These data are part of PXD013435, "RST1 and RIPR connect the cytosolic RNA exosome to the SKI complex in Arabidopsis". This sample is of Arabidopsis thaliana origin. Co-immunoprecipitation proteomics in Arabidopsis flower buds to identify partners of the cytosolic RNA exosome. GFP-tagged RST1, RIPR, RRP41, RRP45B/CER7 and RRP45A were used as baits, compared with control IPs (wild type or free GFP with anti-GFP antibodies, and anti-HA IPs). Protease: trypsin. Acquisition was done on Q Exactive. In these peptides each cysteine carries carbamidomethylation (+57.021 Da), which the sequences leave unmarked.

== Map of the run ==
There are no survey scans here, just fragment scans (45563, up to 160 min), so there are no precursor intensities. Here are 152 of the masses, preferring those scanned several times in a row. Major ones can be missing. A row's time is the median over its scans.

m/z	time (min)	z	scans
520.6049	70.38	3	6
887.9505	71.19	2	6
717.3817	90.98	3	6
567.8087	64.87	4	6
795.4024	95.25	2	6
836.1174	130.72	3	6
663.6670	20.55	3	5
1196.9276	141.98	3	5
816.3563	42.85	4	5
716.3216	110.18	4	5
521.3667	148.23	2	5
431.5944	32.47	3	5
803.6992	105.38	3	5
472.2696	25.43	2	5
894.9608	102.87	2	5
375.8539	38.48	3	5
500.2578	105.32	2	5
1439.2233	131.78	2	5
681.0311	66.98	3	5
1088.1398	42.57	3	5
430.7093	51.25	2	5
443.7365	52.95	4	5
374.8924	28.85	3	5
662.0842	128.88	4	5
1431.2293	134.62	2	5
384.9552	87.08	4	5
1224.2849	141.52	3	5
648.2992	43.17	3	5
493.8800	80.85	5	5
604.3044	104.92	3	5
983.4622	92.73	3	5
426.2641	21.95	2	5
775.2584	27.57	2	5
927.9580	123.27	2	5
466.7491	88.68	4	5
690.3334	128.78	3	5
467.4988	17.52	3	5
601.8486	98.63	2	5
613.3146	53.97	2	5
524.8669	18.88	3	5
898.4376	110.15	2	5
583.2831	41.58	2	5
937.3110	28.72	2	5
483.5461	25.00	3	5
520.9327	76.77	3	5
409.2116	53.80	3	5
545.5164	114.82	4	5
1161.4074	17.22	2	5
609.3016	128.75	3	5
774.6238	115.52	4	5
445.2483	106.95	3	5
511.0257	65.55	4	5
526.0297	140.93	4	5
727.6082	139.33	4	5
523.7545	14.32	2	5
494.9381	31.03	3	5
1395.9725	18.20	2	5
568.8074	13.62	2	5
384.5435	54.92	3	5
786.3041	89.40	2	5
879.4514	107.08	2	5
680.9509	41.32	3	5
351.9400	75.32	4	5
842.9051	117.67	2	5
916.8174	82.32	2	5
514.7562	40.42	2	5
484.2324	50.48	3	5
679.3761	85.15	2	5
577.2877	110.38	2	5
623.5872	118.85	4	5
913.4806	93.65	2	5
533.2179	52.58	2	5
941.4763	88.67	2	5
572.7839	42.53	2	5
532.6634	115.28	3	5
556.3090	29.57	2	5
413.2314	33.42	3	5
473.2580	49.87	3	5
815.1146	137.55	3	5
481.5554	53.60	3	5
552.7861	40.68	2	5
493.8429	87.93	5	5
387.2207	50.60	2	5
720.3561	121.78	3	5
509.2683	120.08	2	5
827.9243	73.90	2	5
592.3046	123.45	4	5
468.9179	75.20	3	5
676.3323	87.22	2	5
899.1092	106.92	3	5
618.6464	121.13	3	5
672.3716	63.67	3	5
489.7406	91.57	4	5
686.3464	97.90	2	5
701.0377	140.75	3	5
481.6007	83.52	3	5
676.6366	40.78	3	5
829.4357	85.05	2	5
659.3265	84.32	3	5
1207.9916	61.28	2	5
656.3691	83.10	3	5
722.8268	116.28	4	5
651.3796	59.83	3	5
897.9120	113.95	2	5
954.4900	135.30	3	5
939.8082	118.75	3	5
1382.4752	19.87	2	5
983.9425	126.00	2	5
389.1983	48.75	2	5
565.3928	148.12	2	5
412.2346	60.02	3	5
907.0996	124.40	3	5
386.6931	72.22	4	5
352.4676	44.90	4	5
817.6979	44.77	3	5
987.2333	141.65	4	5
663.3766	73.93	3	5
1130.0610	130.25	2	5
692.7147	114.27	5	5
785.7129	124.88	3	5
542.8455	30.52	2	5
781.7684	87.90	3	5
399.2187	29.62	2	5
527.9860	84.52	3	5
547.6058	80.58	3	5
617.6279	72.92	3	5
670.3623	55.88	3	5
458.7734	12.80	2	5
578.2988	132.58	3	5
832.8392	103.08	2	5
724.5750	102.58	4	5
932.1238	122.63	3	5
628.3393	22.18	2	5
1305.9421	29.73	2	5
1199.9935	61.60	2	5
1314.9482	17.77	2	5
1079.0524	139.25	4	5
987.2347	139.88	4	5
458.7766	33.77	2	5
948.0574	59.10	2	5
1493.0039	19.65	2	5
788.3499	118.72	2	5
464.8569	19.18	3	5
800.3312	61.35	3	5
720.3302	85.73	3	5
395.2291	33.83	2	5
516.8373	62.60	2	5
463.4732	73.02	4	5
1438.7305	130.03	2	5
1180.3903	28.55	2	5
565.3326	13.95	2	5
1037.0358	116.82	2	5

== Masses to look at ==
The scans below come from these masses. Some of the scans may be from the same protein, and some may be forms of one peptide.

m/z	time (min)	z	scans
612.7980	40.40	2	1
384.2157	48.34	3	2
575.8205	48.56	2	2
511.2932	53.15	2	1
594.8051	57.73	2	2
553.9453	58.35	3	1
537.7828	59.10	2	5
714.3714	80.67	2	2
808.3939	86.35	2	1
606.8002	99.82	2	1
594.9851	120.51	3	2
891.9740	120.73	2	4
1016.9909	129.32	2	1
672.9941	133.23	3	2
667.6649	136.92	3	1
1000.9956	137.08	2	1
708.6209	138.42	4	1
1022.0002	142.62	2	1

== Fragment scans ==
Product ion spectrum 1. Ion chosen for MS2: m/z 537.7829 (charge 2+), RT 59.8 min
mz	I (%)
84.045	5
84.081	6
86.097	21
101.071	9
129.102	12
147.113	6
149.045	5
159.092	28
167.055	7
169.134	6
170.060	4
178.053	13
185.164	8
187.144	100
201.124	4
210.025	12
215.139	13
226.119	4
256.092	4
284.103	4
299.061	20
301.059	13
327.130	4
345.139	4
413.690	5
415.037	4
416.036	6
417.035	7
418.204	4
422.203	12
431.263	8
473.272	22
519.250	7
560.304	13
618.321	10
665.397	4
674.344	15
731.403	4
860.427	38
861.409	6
Labelled peaks: 147.113 [y1] | 473.272 [y4] | 560.304 [y5] | 674.344 [y6] | 860.427 [y7] | 215.139 [b2] | 129.102 [y1-H2O] | 422.203 [y7-NH3^2] | 187.144 [a2] | 226.119 [internal PQ] | 84.045 [imm Q-NH3] | 84.081 [imm K-NH3] | 86.097 [imm L/I] | 101.071 [imm Q] | 159.092 [imm W]
Peptide call: TIWNSPQTK (prob. 0.99)
Source protein: NAD(P)H-quinone oxidoreductase subunit I, chloroplastic (ndhI, P56755)

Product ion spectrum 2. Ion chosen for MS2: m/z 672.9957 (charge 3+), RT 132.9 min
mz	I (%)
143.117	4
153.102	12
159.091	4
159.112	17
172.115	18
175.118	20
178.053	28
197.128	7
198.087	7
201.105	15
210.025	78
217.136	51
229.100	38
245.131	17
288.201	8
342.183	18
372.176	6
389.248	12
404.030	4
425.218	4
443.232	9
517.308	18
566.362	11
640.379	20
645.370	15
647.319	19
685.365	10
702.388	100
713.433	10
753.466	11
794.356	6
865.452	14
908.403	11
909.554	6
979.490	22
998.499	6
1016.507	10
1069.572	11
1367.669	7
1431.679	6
Labelled peaks: 175.118 [y1] | 288.201 [y2] | 389.248 [y3] | 517.308 [y4] | 645.370 [y5] | 702.388 [y6] | 865.452 [y7] | 979.490 [y8] | 245.131 [b2] | 342.183 [b3] | 685.365 [y6-NH3] | 1367.669 [y12-CH4SO] | 217.136 [a2] | 201.105 [internal PM-CO] | 229.100 [internal PM] | 443.232 [internal PMIT] | 647.319 [internal PMITGF]
Peptide call: MLPMITGFM[Oxidation]NYGQQTLR (prob. 0.85); alternatively MLPM[Oxidation]ITGFMNYGQQTLR (prob. 0.15)
These differ only in where the modification sits.
Source protein: NAD(P)H-quinone oxidoreductase subunit I, chloroplastic (ndhI, P56755)

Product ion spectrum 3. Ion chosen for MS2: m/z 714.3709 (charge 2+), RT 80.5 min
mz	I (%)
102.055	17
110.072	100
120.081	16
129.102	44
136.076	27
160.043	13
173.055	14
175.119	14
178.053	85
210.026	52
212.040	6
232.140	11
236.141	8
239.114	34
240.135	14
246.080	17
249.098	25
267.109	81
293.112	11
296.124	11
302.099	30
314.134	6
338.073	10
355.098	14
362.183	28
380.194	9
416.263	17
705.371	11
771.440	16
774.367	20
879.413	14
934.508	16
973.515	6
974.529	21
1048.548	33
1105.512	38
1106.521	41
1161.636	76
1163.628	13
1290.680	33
Labelled peaks: 175.119 [y1] | 232.140 [y2] | 416.263 [y4] | 771.440 [y7] | 934.508 [y8] | 1048.548 [y9] | 1161.636 [y10] | 1290.680 [y11] | 267.109 [b2] | 380.194 [b3] | 249.098 [b2-H2O] | 362.183 [b3-H2O] | 239.114 [a2] | 705.371 [parent-H2O^2] | 102.055 [imm E] | 110.072 [imm H] | 136.076 [imm Y]
Peptide call: HELNYNQIALGR (prob. 0.99)
Source protein: NAD(P)H-quinone oxidoreductase subunit I, chloroplastic (ndhI, P56755)

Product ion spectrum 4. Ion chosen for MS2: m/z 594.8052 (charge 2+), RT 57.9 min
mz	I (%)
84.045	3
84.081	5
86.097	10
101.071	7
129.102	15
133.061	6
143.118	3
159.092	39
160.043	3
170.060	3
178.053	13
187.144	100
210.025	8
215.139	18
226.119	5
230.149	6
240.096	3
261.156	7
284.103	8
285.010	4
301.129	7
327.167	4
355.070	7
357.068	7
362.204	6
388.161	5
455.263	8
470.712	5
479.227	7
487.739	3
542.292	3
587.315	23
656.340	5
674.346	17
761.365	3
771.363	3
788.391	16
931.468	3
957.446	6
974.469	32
Relative to scan 1, this peptide measures about 114.04 Da heavier. The peaks in common include scan 1's b2. Shifted by that mass: that scan's y1 to 261.156 (y2 here), y4 to 587.315 (y5 here), y5 to 674.346 (y6 here), y6 to 788.391 (y7 here), y7 to 974.469 (y8 here).
Labelled peaks: 133.061 [y1] | 261.156 [y2] | 362.204 [y3] | 587.315 [y5] | 674.346 [y6] | 788.391 [y7] | 974.469 [y8] | 487.739 [y8^2] | 215.139 [b2] | 656.340 [y6-H2O] | 771.363 [y7-NH3] | 957.446 [y8-NH3] | 479.227 [y8-NH3^2] | 187.144 [a2] | 226.119 [internal PQ] | 230.149 [internal TK] | 301.129 [internal WN] | 327.167 [internal PQT] | 388.161 [internal WNS] | 455.263 [internal PQTK] | 84.045 [imm Q-NH3] | 84.081 [imm K-NH3] | 86.097 [imm L/I] | 101.071 [imm Q] | 159.092 [imm W]
Peptide call: TIWNSPQTKN (prob. 0.99)
Source protein: NAD(P)H-quinone oxidoreductase subunit I, chloroplastic (ndhI, P56755)

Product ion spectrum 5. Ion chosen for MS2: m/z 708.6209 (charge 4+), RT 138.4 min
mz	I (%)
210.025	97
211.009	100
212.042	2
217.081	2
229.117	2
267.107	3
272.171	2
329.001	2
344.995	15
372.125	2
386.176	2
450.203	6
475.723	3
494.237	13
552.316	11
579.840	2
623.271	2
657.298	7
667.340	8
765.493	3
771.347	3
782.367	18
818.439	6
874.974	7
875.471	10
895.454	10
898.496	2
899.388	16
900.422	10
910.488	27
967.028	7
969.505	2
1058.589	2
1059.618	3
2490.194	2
Labelled peaks: 552.316 [y4] | 667.340 [y5] | 782.367 [y6] | 895.454 [y7] | 818.439 [y14^2] | 874.974 [y15^2] | 910.488 [y16^2] | 967.028 [y17^2] | 267.107 [b2] | 494.237 [b4] | 657.298 [b5] | 771.347 [b6] | 386.176 [b6^2] | 899.388 [b7] | 450.203 [b7^2] | 875.471 [y15^2 iso1]
Peptide call: HELNYNQIALGRLPMSVIDDYTIR (prob. 0.99)
Source protein: NAD(P)H-quinone oxidoreductase subunit I, chloroplastic (ndhI, P56755)

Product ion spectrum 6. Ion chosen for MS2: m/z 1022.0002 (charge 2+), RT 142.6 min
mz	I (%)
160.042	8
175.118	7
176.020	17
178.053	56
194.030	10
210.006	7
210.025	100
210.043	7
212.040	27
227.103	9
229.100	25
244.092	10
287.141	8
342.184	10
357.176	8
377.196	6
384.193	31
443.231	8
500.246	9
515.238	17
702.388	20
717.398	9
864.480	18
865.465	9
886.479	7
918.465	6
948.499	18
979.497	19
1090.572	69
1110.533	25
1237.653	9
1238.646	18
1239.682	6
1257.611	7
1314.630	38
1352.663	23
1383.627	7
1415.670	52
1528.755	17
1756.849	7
Compared with scan 2, this peptide measures about 26.02 Da heavier. Recurring here: that scan's y1, y6 and y8.
Labelled peaks: 175.118 [y1] | 702.388 [y6] | 979.497 [y8] | 1110.533 [y9] | 1257.611 [y10] | 1314.630 [y11] | 1415.670 [y12] | 1528.755 [y13] | 1756.849 [y15] | 287.141 [b2] | 384.193 [b3] | 515.238 [b4] | 342.184 [internal LPM] | 443.231 [internal PMIT]
Peptide call: [Acetyl]-MLPMITGFMNYGQQTLR (prob. 0.99)
Source protein: NAD(P)H-quinone oxidoreductase subunit I, chloroplastic (ndhI, P56755)

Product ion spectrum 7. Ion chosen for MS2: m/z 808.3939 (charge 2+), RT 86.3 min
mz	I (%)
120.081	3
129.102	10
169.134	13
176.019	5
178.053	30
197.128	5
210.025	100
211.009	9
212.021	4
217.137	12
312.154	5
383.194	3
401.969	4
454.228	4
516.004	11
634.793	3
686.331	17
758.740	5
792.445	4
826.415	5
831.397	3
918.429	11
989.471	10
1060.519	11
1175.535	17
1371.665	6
Labelled peaks: 831.397 [y7] | 918.429 [y8] | 989.471 [y9] | 1060.519 [y10] | 1175.535 [y11] | 1371.665 [y13] | 686.331 [y13^2] | 217.137 [a2] | 383.194 [internal PVDA]
Peptide call: MIPVDAASENLGNER (prob. 0.90)
Source protein: RING-type E3 ubiquitin transferase (Q8LG38)

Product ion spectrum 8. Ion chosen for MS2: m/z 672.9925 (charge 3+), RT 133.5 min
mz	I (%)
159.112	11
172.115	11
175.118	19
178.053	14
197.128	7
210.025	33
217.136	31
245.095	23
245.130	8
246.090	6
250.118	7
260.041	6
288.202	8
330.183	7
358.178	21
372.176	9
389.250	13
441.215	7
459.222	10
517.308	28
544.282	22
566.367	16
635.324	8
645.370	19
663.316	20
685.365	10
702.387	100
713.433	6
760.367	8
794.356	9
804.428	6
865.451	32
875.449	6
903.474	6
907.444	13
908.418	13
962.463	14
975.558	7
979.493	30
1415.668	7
The same precursor as scan 2. A modification may sit on another residue here, which would move the fragments between the two sites. Shared peaks include that scan's y1, y2, y3, y4, y5, y6, y7 and y8.
Labelled peaks: 175.118 [y1] | 288.202 [y2] | 389.250 [y3] | 517.308 [y4] | 645.370 [y5] | 702.387 [y6] | 865.451 [y7] | 979.493 [y8] | 1415.668 [y12] | 245.130 [b2] | 760.367 [b7] | 907.444 [b8] | 685.365 [y6-NH3] | 962.463 [y8-NH3] | 217.136 [a2] | 245.095 [internal PM[Oxidation]] | 246.090 [internal MN] | 358.178 [internal LPM[Oxidation]] | 459.222 [internal PM[Oxidation]IT] | 663.316 [internal PM[Oxidation]ITGF]
Peptide call: MLPM[Oxidation]ITGFMNYGQQTLR (prob. 0.75); alternatively M[Oxidation]LPMITGFMNYGQQTLR (prob. 0.20)
These differ only in where the modification sits.
Source protein: NAD(P)H-quinone oxidoreductase subunit I, chloroplastic (ndhI, P56755)

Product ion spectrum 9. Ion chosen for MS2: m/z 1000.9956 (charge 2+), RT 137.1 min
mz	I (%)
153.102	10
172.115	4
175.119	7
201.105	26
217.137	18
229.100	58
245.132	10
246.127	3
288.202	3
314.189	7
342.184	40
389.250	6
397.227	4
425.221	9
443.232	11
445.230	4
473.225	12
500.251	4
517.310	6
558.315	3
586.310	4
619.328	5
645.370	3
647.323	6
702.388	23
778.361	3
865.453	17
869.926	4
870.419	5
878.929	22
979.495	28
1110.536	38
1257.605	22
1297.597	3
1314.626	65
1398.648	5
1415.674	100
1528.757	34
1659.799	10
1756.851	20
Against scan 2, the neutral mass is about 15.99 Da lighter. Recurring here: that scan's y1, y2, y3, y4, y5, y6, y7 and y8.
Labelled peaks: 175.119 [y1] | 288.202 [y2] | 389.250 [y3] | 517.310 [y4] | 645.370 [y5] | 702.388 [y6] | 865.453 [y7] | 979.495 [y8] | 1110.536 [y9] | 1257.605 [y10] | 1314.626 [y11] | 1415.674 [y12] | 1528.757 [y13] | 1659.799 [y14] | 1756.851 [y15] | 878.929 [y15^2] | 245.132 [b2] | 342.184 [b3] | 473.225 [b4] | 586.310 [b5] | 1297.597 [y11-NH3] | 1398.648 [y12-NH3] | 869.926 [y15-H2O^2] | 870.419 [y15-NH3^2] | 217.137 [a2] | 314.189 [a3] | 445.230 [a4] | 558.315 [a5] | 201.105 [internal PM-CO] | 229.100 [internal PM] | 443.232 [internal PMIT] | 500.251 [internal PMITG] | 647.323 [internal PMITGF]
Peptide call: MLPMITGFMNYGQQTLR (prob. 0.99)
Source protein: NAD(P)H-quinone oxidoreductase subunit I, chloroplastic (ndhI, P56755)

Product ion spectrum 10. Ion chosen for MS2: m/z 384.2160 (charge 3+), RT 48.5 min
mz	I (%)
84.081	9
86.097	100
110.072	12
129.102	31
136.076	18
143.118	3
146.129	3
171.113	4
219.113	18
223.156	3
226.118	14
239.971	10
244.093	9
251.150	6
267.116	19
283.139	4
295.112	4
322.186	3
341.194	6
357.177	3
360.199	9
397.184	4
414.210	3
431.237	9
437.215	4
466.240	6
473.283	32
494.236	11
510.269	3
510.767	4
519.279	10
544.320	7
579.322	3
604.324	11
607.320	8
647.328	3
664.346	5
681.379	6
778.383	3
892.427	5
Labelled peaks: 519.279 [y9^2] | 171.113 [b2] | 357.177 [b4] | 510.269 [y9-H2O^2] | 510.767 [y9-NH3^2] | 143.118 [a2] | 244.093 [internal GDA] | 84.081 [imm K-NH3] | 86.097 [imm L/I]
Peptide call: LGDAKSTFRR (prob. 0.90)
Source protein: Pentatricopeptide repeat-containing protein At1g68980, mitochondrial (At1g68980, Q9CAA5)

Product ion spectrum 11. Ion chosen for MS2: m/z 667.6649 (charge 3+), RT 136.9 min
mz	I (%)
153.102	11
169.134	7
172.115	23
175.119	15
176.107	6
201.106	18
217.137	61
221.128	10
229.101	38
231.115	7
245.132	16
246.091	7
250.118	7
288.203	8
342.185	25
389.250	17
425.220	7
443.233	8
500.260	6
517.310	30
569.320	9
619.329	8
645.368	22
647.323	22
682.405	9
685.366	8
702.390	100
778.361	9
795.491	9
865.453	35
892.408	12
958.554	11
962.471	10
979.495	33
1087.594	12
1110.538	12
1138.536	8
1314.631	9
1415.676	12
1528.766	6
Same neutral mass as scan 9, in a different charge state and at about the same time. Recurring here: that scan's y5, y6, y7, y8, y9, y11, y12 and y13.
Labelled peaks: 175.119 [y1] | 288.203 [y2] | 389.250 [y3] | 517.310 [y4] | 645.368 [y5] | 702.390 [y6] | 865.453 [y7] | 979.495 [y8] | 1110.538 [y9] | 1314.631 [y11] | 1415.676 [y12] | 1528.766 [y13] | 245.132 [b2] | 342.185 [b3] | 685.366 [y6-NH3] | 962.471 [y8-NH3] | 217.137 [a2] | 201.106 [internal PM-CO] | 229.101 [internal PM] | 246.091 [internal MN] | 443.233 [internal PMIT] | 647.323 [internal PMITGF]
Peptide call: MLPMITGFMNYGQQTLR (prob. 0.99)
Source protein: NAD(P)H-quinone oxidoreductase subunit I, chloroplastic (ndhI, P56755)

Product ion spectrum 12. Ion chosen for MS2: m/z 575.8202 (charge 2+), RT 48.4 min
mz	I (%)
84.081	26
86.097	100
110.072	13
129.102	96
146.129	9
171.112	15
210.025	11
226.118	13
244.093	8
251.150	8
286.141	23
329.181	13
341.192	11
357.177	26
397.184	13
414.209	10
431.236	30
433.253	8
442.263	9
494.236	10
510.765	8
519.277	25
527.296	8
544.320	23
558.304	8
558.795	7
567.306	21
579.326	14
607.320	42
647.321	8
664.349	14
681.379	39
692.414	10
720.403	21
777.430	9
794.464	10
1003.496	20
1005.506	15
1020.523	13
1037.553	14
Same neutral mass as scan 10, in a different charge state and at about the same time. The peaks in common include that scan's b2, b4 and y9^2.
Labelled peaks: 794.464 [y6] | 433.253 [y7^2] | 1037.553 [y9] | 519.277 [y9^2] | 171.112 [b2] | 286.141 [b3] | 357.177 [b4] | 777.430 [y6-NH3] | 1020.523 [y9-NH3] | 510.765 [y9-NH3^2] | 329.181 [a4] | 567.306 [parent-NH3^2] | 244.093 [internal GDA] | 84.081 [imm K-NH3] | 86.097 [imm L/I]
Peptide call: LGDAKSTFRR (prob. 0.99)
Source protein: Pentatricopeptide repeat-containing protein At1g68980, mitochondrial (At1g68980, Q9CAA5)

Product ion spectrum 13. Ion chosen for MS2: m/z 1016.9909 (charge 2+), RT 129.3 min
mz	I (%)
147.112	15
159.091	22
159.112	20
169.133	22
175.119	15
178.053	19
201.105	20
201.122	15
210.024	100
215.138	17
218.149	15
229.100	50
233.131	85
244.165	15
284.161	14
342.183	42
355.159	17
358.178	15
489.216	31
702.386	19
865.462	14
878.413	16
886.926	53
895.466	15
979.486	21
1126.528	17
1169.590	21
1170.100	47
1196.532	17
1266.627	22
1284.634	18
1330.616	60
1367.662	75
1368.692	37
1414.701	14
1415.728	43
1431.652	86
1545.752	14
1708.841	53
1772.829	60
Against scan 2, the neutral mass is about 16.00 Da heavier. Recurring here: scan 2's y1, y6, y7 and y8. Shifted by that mass: that scan's b3 to 358.178.
Labelled peaks: 175.119 [y1] | 702.386 [y6] | 865.462 [y7] | 979.486 [y8] | 1126.528 [y9] | 1330.616 [y11] | 1431.652 [y12] | 1772.829 [y15] | 886.926 [y15^2] | 358.178 [b3] | 489.216 [b4] | 1367.662 [y12-CH4SO] | 1708.841 [y15-CH4SO] | 878.413 [y15-NH3^2] | 233.131 [a2] | 342.183 [internal LPM]
Peptide call: M[Oxidation]LPMITGFM[Oxidation]NYGQQTLR (prob. 0.98)
Source protein: NAD(P)H-quinone oxidoreductase subunit I, chloroplastic (ndhI, P56755)

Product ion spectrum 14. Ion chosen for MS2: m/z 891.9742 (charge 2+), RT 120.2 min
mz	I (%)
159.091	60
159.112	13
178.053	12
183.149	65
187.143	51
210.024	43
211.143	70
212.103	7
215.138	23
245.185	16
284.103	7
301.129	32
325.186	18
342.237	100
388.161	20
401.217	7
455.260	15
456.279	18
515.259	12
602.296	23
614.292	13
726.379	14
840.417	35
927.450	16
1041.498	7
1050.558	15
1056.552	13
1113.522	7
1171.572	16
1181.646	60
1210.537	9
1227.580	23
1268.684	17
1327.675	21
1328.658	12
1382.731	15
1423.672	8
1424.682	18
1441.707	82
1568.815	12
Relative to scan 4, this peptide measures about 594.34 Da heavier. Recurring here: that scan's b2. Shifted by that mass: scan 4's y5 to 1181.646 (y11 here), y6 to 1268.684 (y12 here), y7 to 1382.731 (y13 here), y8 to 1568.815 (y14 here).
Labelled peaks: 245.185 [y2] | 342.237 [y3] | 456.279 [y4] | 1181.646 [y11] | 1268.684 [y12] | 1382.731 [y13] | 1568.815 [y14] | 215.138 [b2] | 401.217 [b3] | 515.259 [b4] | 602.296 [b5] | 1056.552 [b9] | 1171.572 [b10] | 1327.675 [b12] | 1441.707 [b13] | 1423.672 [b13-H2O] | 1424.682 [b13-NH3] | 187.143 [a2] | 183.149 [internal PL-CO] | 211.143 [internal PL] | 212.103 [internal NP] | 301.129 [internal WN] | 325.186 [internal NPL] | 388.161 [internal WNS] | 455.260 [internal PQTK] | 159.091 [imm W]
Peptide call: TIWNSPQTKN[Deamidated]GVNPLI (prob. 0.95)
Source protein: NAD(P)H-quinone oxidoreductase subunit I, chloroplastic (ndhI, P56755)

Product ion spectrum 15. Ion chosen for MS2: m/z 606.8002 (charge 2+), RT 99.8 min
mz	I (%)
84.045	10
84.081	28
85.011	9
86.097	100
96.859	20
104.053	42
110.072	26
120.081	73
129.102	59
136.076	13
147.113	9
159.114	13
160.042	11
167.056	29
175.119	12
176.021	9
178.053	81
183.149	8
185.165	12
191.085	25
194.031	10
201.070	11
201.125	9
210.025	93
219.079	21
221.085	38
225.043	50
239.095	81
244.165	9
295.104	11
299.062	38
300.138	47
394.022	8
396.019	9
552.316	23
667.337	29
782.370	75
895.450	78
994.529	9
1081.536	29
Against scan 5, the neutral mass is about 1618.87 Da lighter. The peaks in common include that scan's y4, y5, y6 and y7.
Labelled peaks: 175.119 [y1] | 552.316 [y4] | 667.337 [y5] | 782.370 [y6] | 895.450 [y7] | 994.529 [y8] | 1081.536 [y9] | 219.079 [b2] | 201.070 [b2-H2O] | 300.138 [b3-H2O] | 191.085 [a2] | 86.097 [imm L/I] | 104.053 [imm M] | 136.076 [imm Y]
Peptide call: MSVIDDYTIR (prob. 0.99)
Source protein: NAD(P)H-quinone oxidoreductase subunit I, chloroplastic (ndhI, P56755)

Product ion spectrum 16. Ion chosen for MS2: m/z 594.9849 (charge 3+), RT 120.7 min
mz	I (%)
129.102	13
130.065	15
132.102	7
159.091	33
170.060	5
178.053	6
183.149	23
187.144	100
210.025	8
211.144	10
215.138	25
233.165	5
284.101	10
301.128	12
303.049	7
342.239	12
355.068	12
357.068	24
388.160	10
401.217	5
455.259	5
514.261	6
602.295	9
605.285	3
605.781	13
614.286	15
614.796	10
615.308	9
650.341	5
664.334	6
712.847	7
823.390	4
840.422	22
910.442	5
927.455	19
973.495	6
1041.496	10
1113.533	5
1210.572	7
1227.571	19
Same neutral mass as scan 14, in a different charge state. The peaks in common include that scan's b2, b3, b5 and y3.
Labelled peaks: 132.102 [y1] | 342.239 [y3] | 215.138 [b2] | 401.217 [b3] | 602.295 [b5] | 614.796 [b11^2] | 664.334 [b12^2] | 910.442 [b8-H2O] | 1210.572 [b11-H2O] | 712.847 [b13-NH3^2] | 187.144 [a2] | 183.149 [internal PL-CO] | 211.144 [internal PL] | 301.128 [internal WN] | 388.160 [internal WNS] | 455.259 [internal PQTK] | 159.091 [imm W]
Peptide call: TIWNSPQTKN[Deamidated]GVNPLI (prob. 0.85); alternatively other (prob. 0.15)
Source protein: NAD(P)H-quinone oxidoreductase subunit I, chloroplastic (ndhI, P56755)

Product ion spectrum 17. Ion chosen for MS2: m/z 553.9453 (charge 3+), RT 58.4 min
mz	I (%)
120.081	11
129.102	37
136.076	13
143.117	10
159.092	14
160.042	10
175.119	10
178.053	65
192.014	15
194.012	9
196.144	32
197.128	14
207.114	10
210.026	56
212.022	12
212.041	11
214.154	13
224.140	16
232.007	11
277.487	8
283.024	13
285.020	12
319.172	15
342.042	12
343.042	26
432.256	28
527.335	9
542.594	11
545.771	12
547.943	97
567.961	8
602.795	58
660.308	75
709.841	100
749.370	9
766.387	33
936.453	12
Labelled peaks: 175.119 [y1] | 319.172 [y3] | 432.256 [y4] | 545.771 [y9^2] | 602.795 [y10^2] | 660.308 [y11^2] | 709.841 [y12^2] | 766.387 [y13^2] | 224.140 [b2-H2O] | 214.154 [a2] | 547.943 [parent-H2O^3] | 136.076 [imm Y]
Peptide call: QLVDNYRDSHLGSR (prob. 0.99)
Source protein: Protein argonaute 1 (AGO1, O04379)

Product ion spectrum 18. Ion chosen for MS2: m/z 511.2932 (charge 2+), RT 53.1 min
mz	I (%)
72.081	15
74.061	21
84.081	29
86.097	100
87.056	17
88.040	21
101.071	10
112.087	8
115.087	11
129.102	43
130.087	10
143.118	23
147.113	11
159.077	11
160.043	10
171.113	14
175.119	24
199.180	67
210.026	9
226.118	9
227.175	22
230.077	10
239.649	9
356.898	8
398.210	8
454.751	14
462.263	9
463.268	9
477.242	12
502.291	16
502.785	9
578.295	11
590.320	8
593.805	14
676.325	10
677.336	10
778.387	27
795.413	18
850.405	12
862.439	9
Labelled peaks: 175.119 [y1] | 795.413 [y6] | 398.210 [y6^2] | 454.751 [y7^2] | 227.175 [b2] | 677.336 [y5-NH3] | 778.387 [y6-NH3] | 199.180 [a2] | 502.291 [parent-H2O^2] | 502.785 [parent-NH3^2] | 74.061 [imm T] | 86.097 [imm L/I] | 112.087 [imm R-NH3]
Peptide call: LITSERFR (prob. 0.55); alternatively other (prob. 0.45)
Source protein: NAD(P)H-quinone oxidoreductase subunit I, chloroplastic (ndhI, P56755), if the peptide is right

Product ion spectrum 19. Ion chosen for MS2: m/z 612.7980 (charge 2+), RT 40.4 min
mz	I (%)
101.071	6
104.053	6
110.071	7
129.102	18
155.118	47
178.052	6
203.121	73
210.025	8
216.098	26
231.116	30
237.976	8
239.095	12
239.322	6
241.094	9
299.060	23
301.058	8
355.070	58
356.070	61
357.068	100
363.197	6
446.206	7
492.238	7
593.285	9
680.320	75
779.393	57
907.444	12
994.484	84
Labelled peaks: 363.197 [y3] | 492.238 [y4] | 593.285 [y5] | 680.320 [y6] | 779.393 [y7] | 907.444 [y8] | 994.484 [y9] | 231.116 [b2] | 446.206 [b4] | 203.121 [a2] | 216.098 [internal SQ] | 101.071 [imm Q] | 104.053 [imm M]
Peptide call: VMSQVSTETSR (prob. 0.99)
Source protein: Serine carboxypeptidase-like 45 (SCPL45, Q93Y09)

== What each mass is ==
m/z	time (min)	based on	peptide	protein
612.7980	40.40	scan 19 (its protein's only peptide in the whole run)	VMSQVSTETSR	SCPL45 (rests on one peptide)
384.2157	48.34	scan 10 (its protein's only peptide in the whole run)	LGDAKSTFRR	At1g68980 (rests on one peptide)
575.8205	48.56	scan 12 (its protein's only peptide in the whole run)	LGDAKSTFRR	At1g68980 (rests on one peptide)
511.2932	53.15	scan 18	LITSERFR (uncertain)	ndhI, if the peptide is right
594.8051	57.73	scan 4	TIWNSPQTKN	ndhI
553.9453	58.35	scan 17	QLVDNYRDSHLGSR	AGO1
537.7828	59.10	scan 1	TIWNSPQTK	ndhI
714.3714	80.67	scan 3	HELNYNQIALGR	ndhI
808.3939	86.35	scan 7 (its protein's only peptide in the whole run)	MIPVDAASENLGNER	RING-type E3 ubiquitin transferase (Q8LG38) (rests on one peptide)
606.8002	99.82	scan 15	MSVIDDYTIR	ndhI
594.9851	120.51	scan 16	TIWNSPQTKN[Deamidated]GVNPLI	ndhI
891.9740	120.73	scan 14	TIWNSPQTKN[Deamidated]GVNPLI	ndhI
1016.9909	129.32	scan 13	M[Oxidation]LPMITGFM[Oxidation]NYGQQTLR	ndhI
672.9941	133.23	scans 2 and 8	MLPMITGFM[Oxidation]NYGQQTLR (site uncertain)	ndhI
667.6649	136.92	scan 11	MLPMITGFMNYGQQTLR	ndhI
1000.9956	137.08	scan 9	MLPMITGFMNYGQQTLR	ndhI
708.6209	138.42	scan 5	HELNYNQIALGRLPMSVIDDYTIR	ndhI
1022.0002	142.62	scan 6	[Acetyl]-MLPMITGFMNYGQQTLR	ndhI

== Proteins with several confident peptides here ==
- Scans 1, 2, 3, 4, 5, 6, 8, 9, 11, 13, 14, 15 and 16: 7 peptides of NAD(P)H-quinone oxidoreductase subunit I, chloroplastic (ndhI, P56755). These scans cover residues 1-17 and 133-172 of its 172 residues. Scan 18 may belong here too.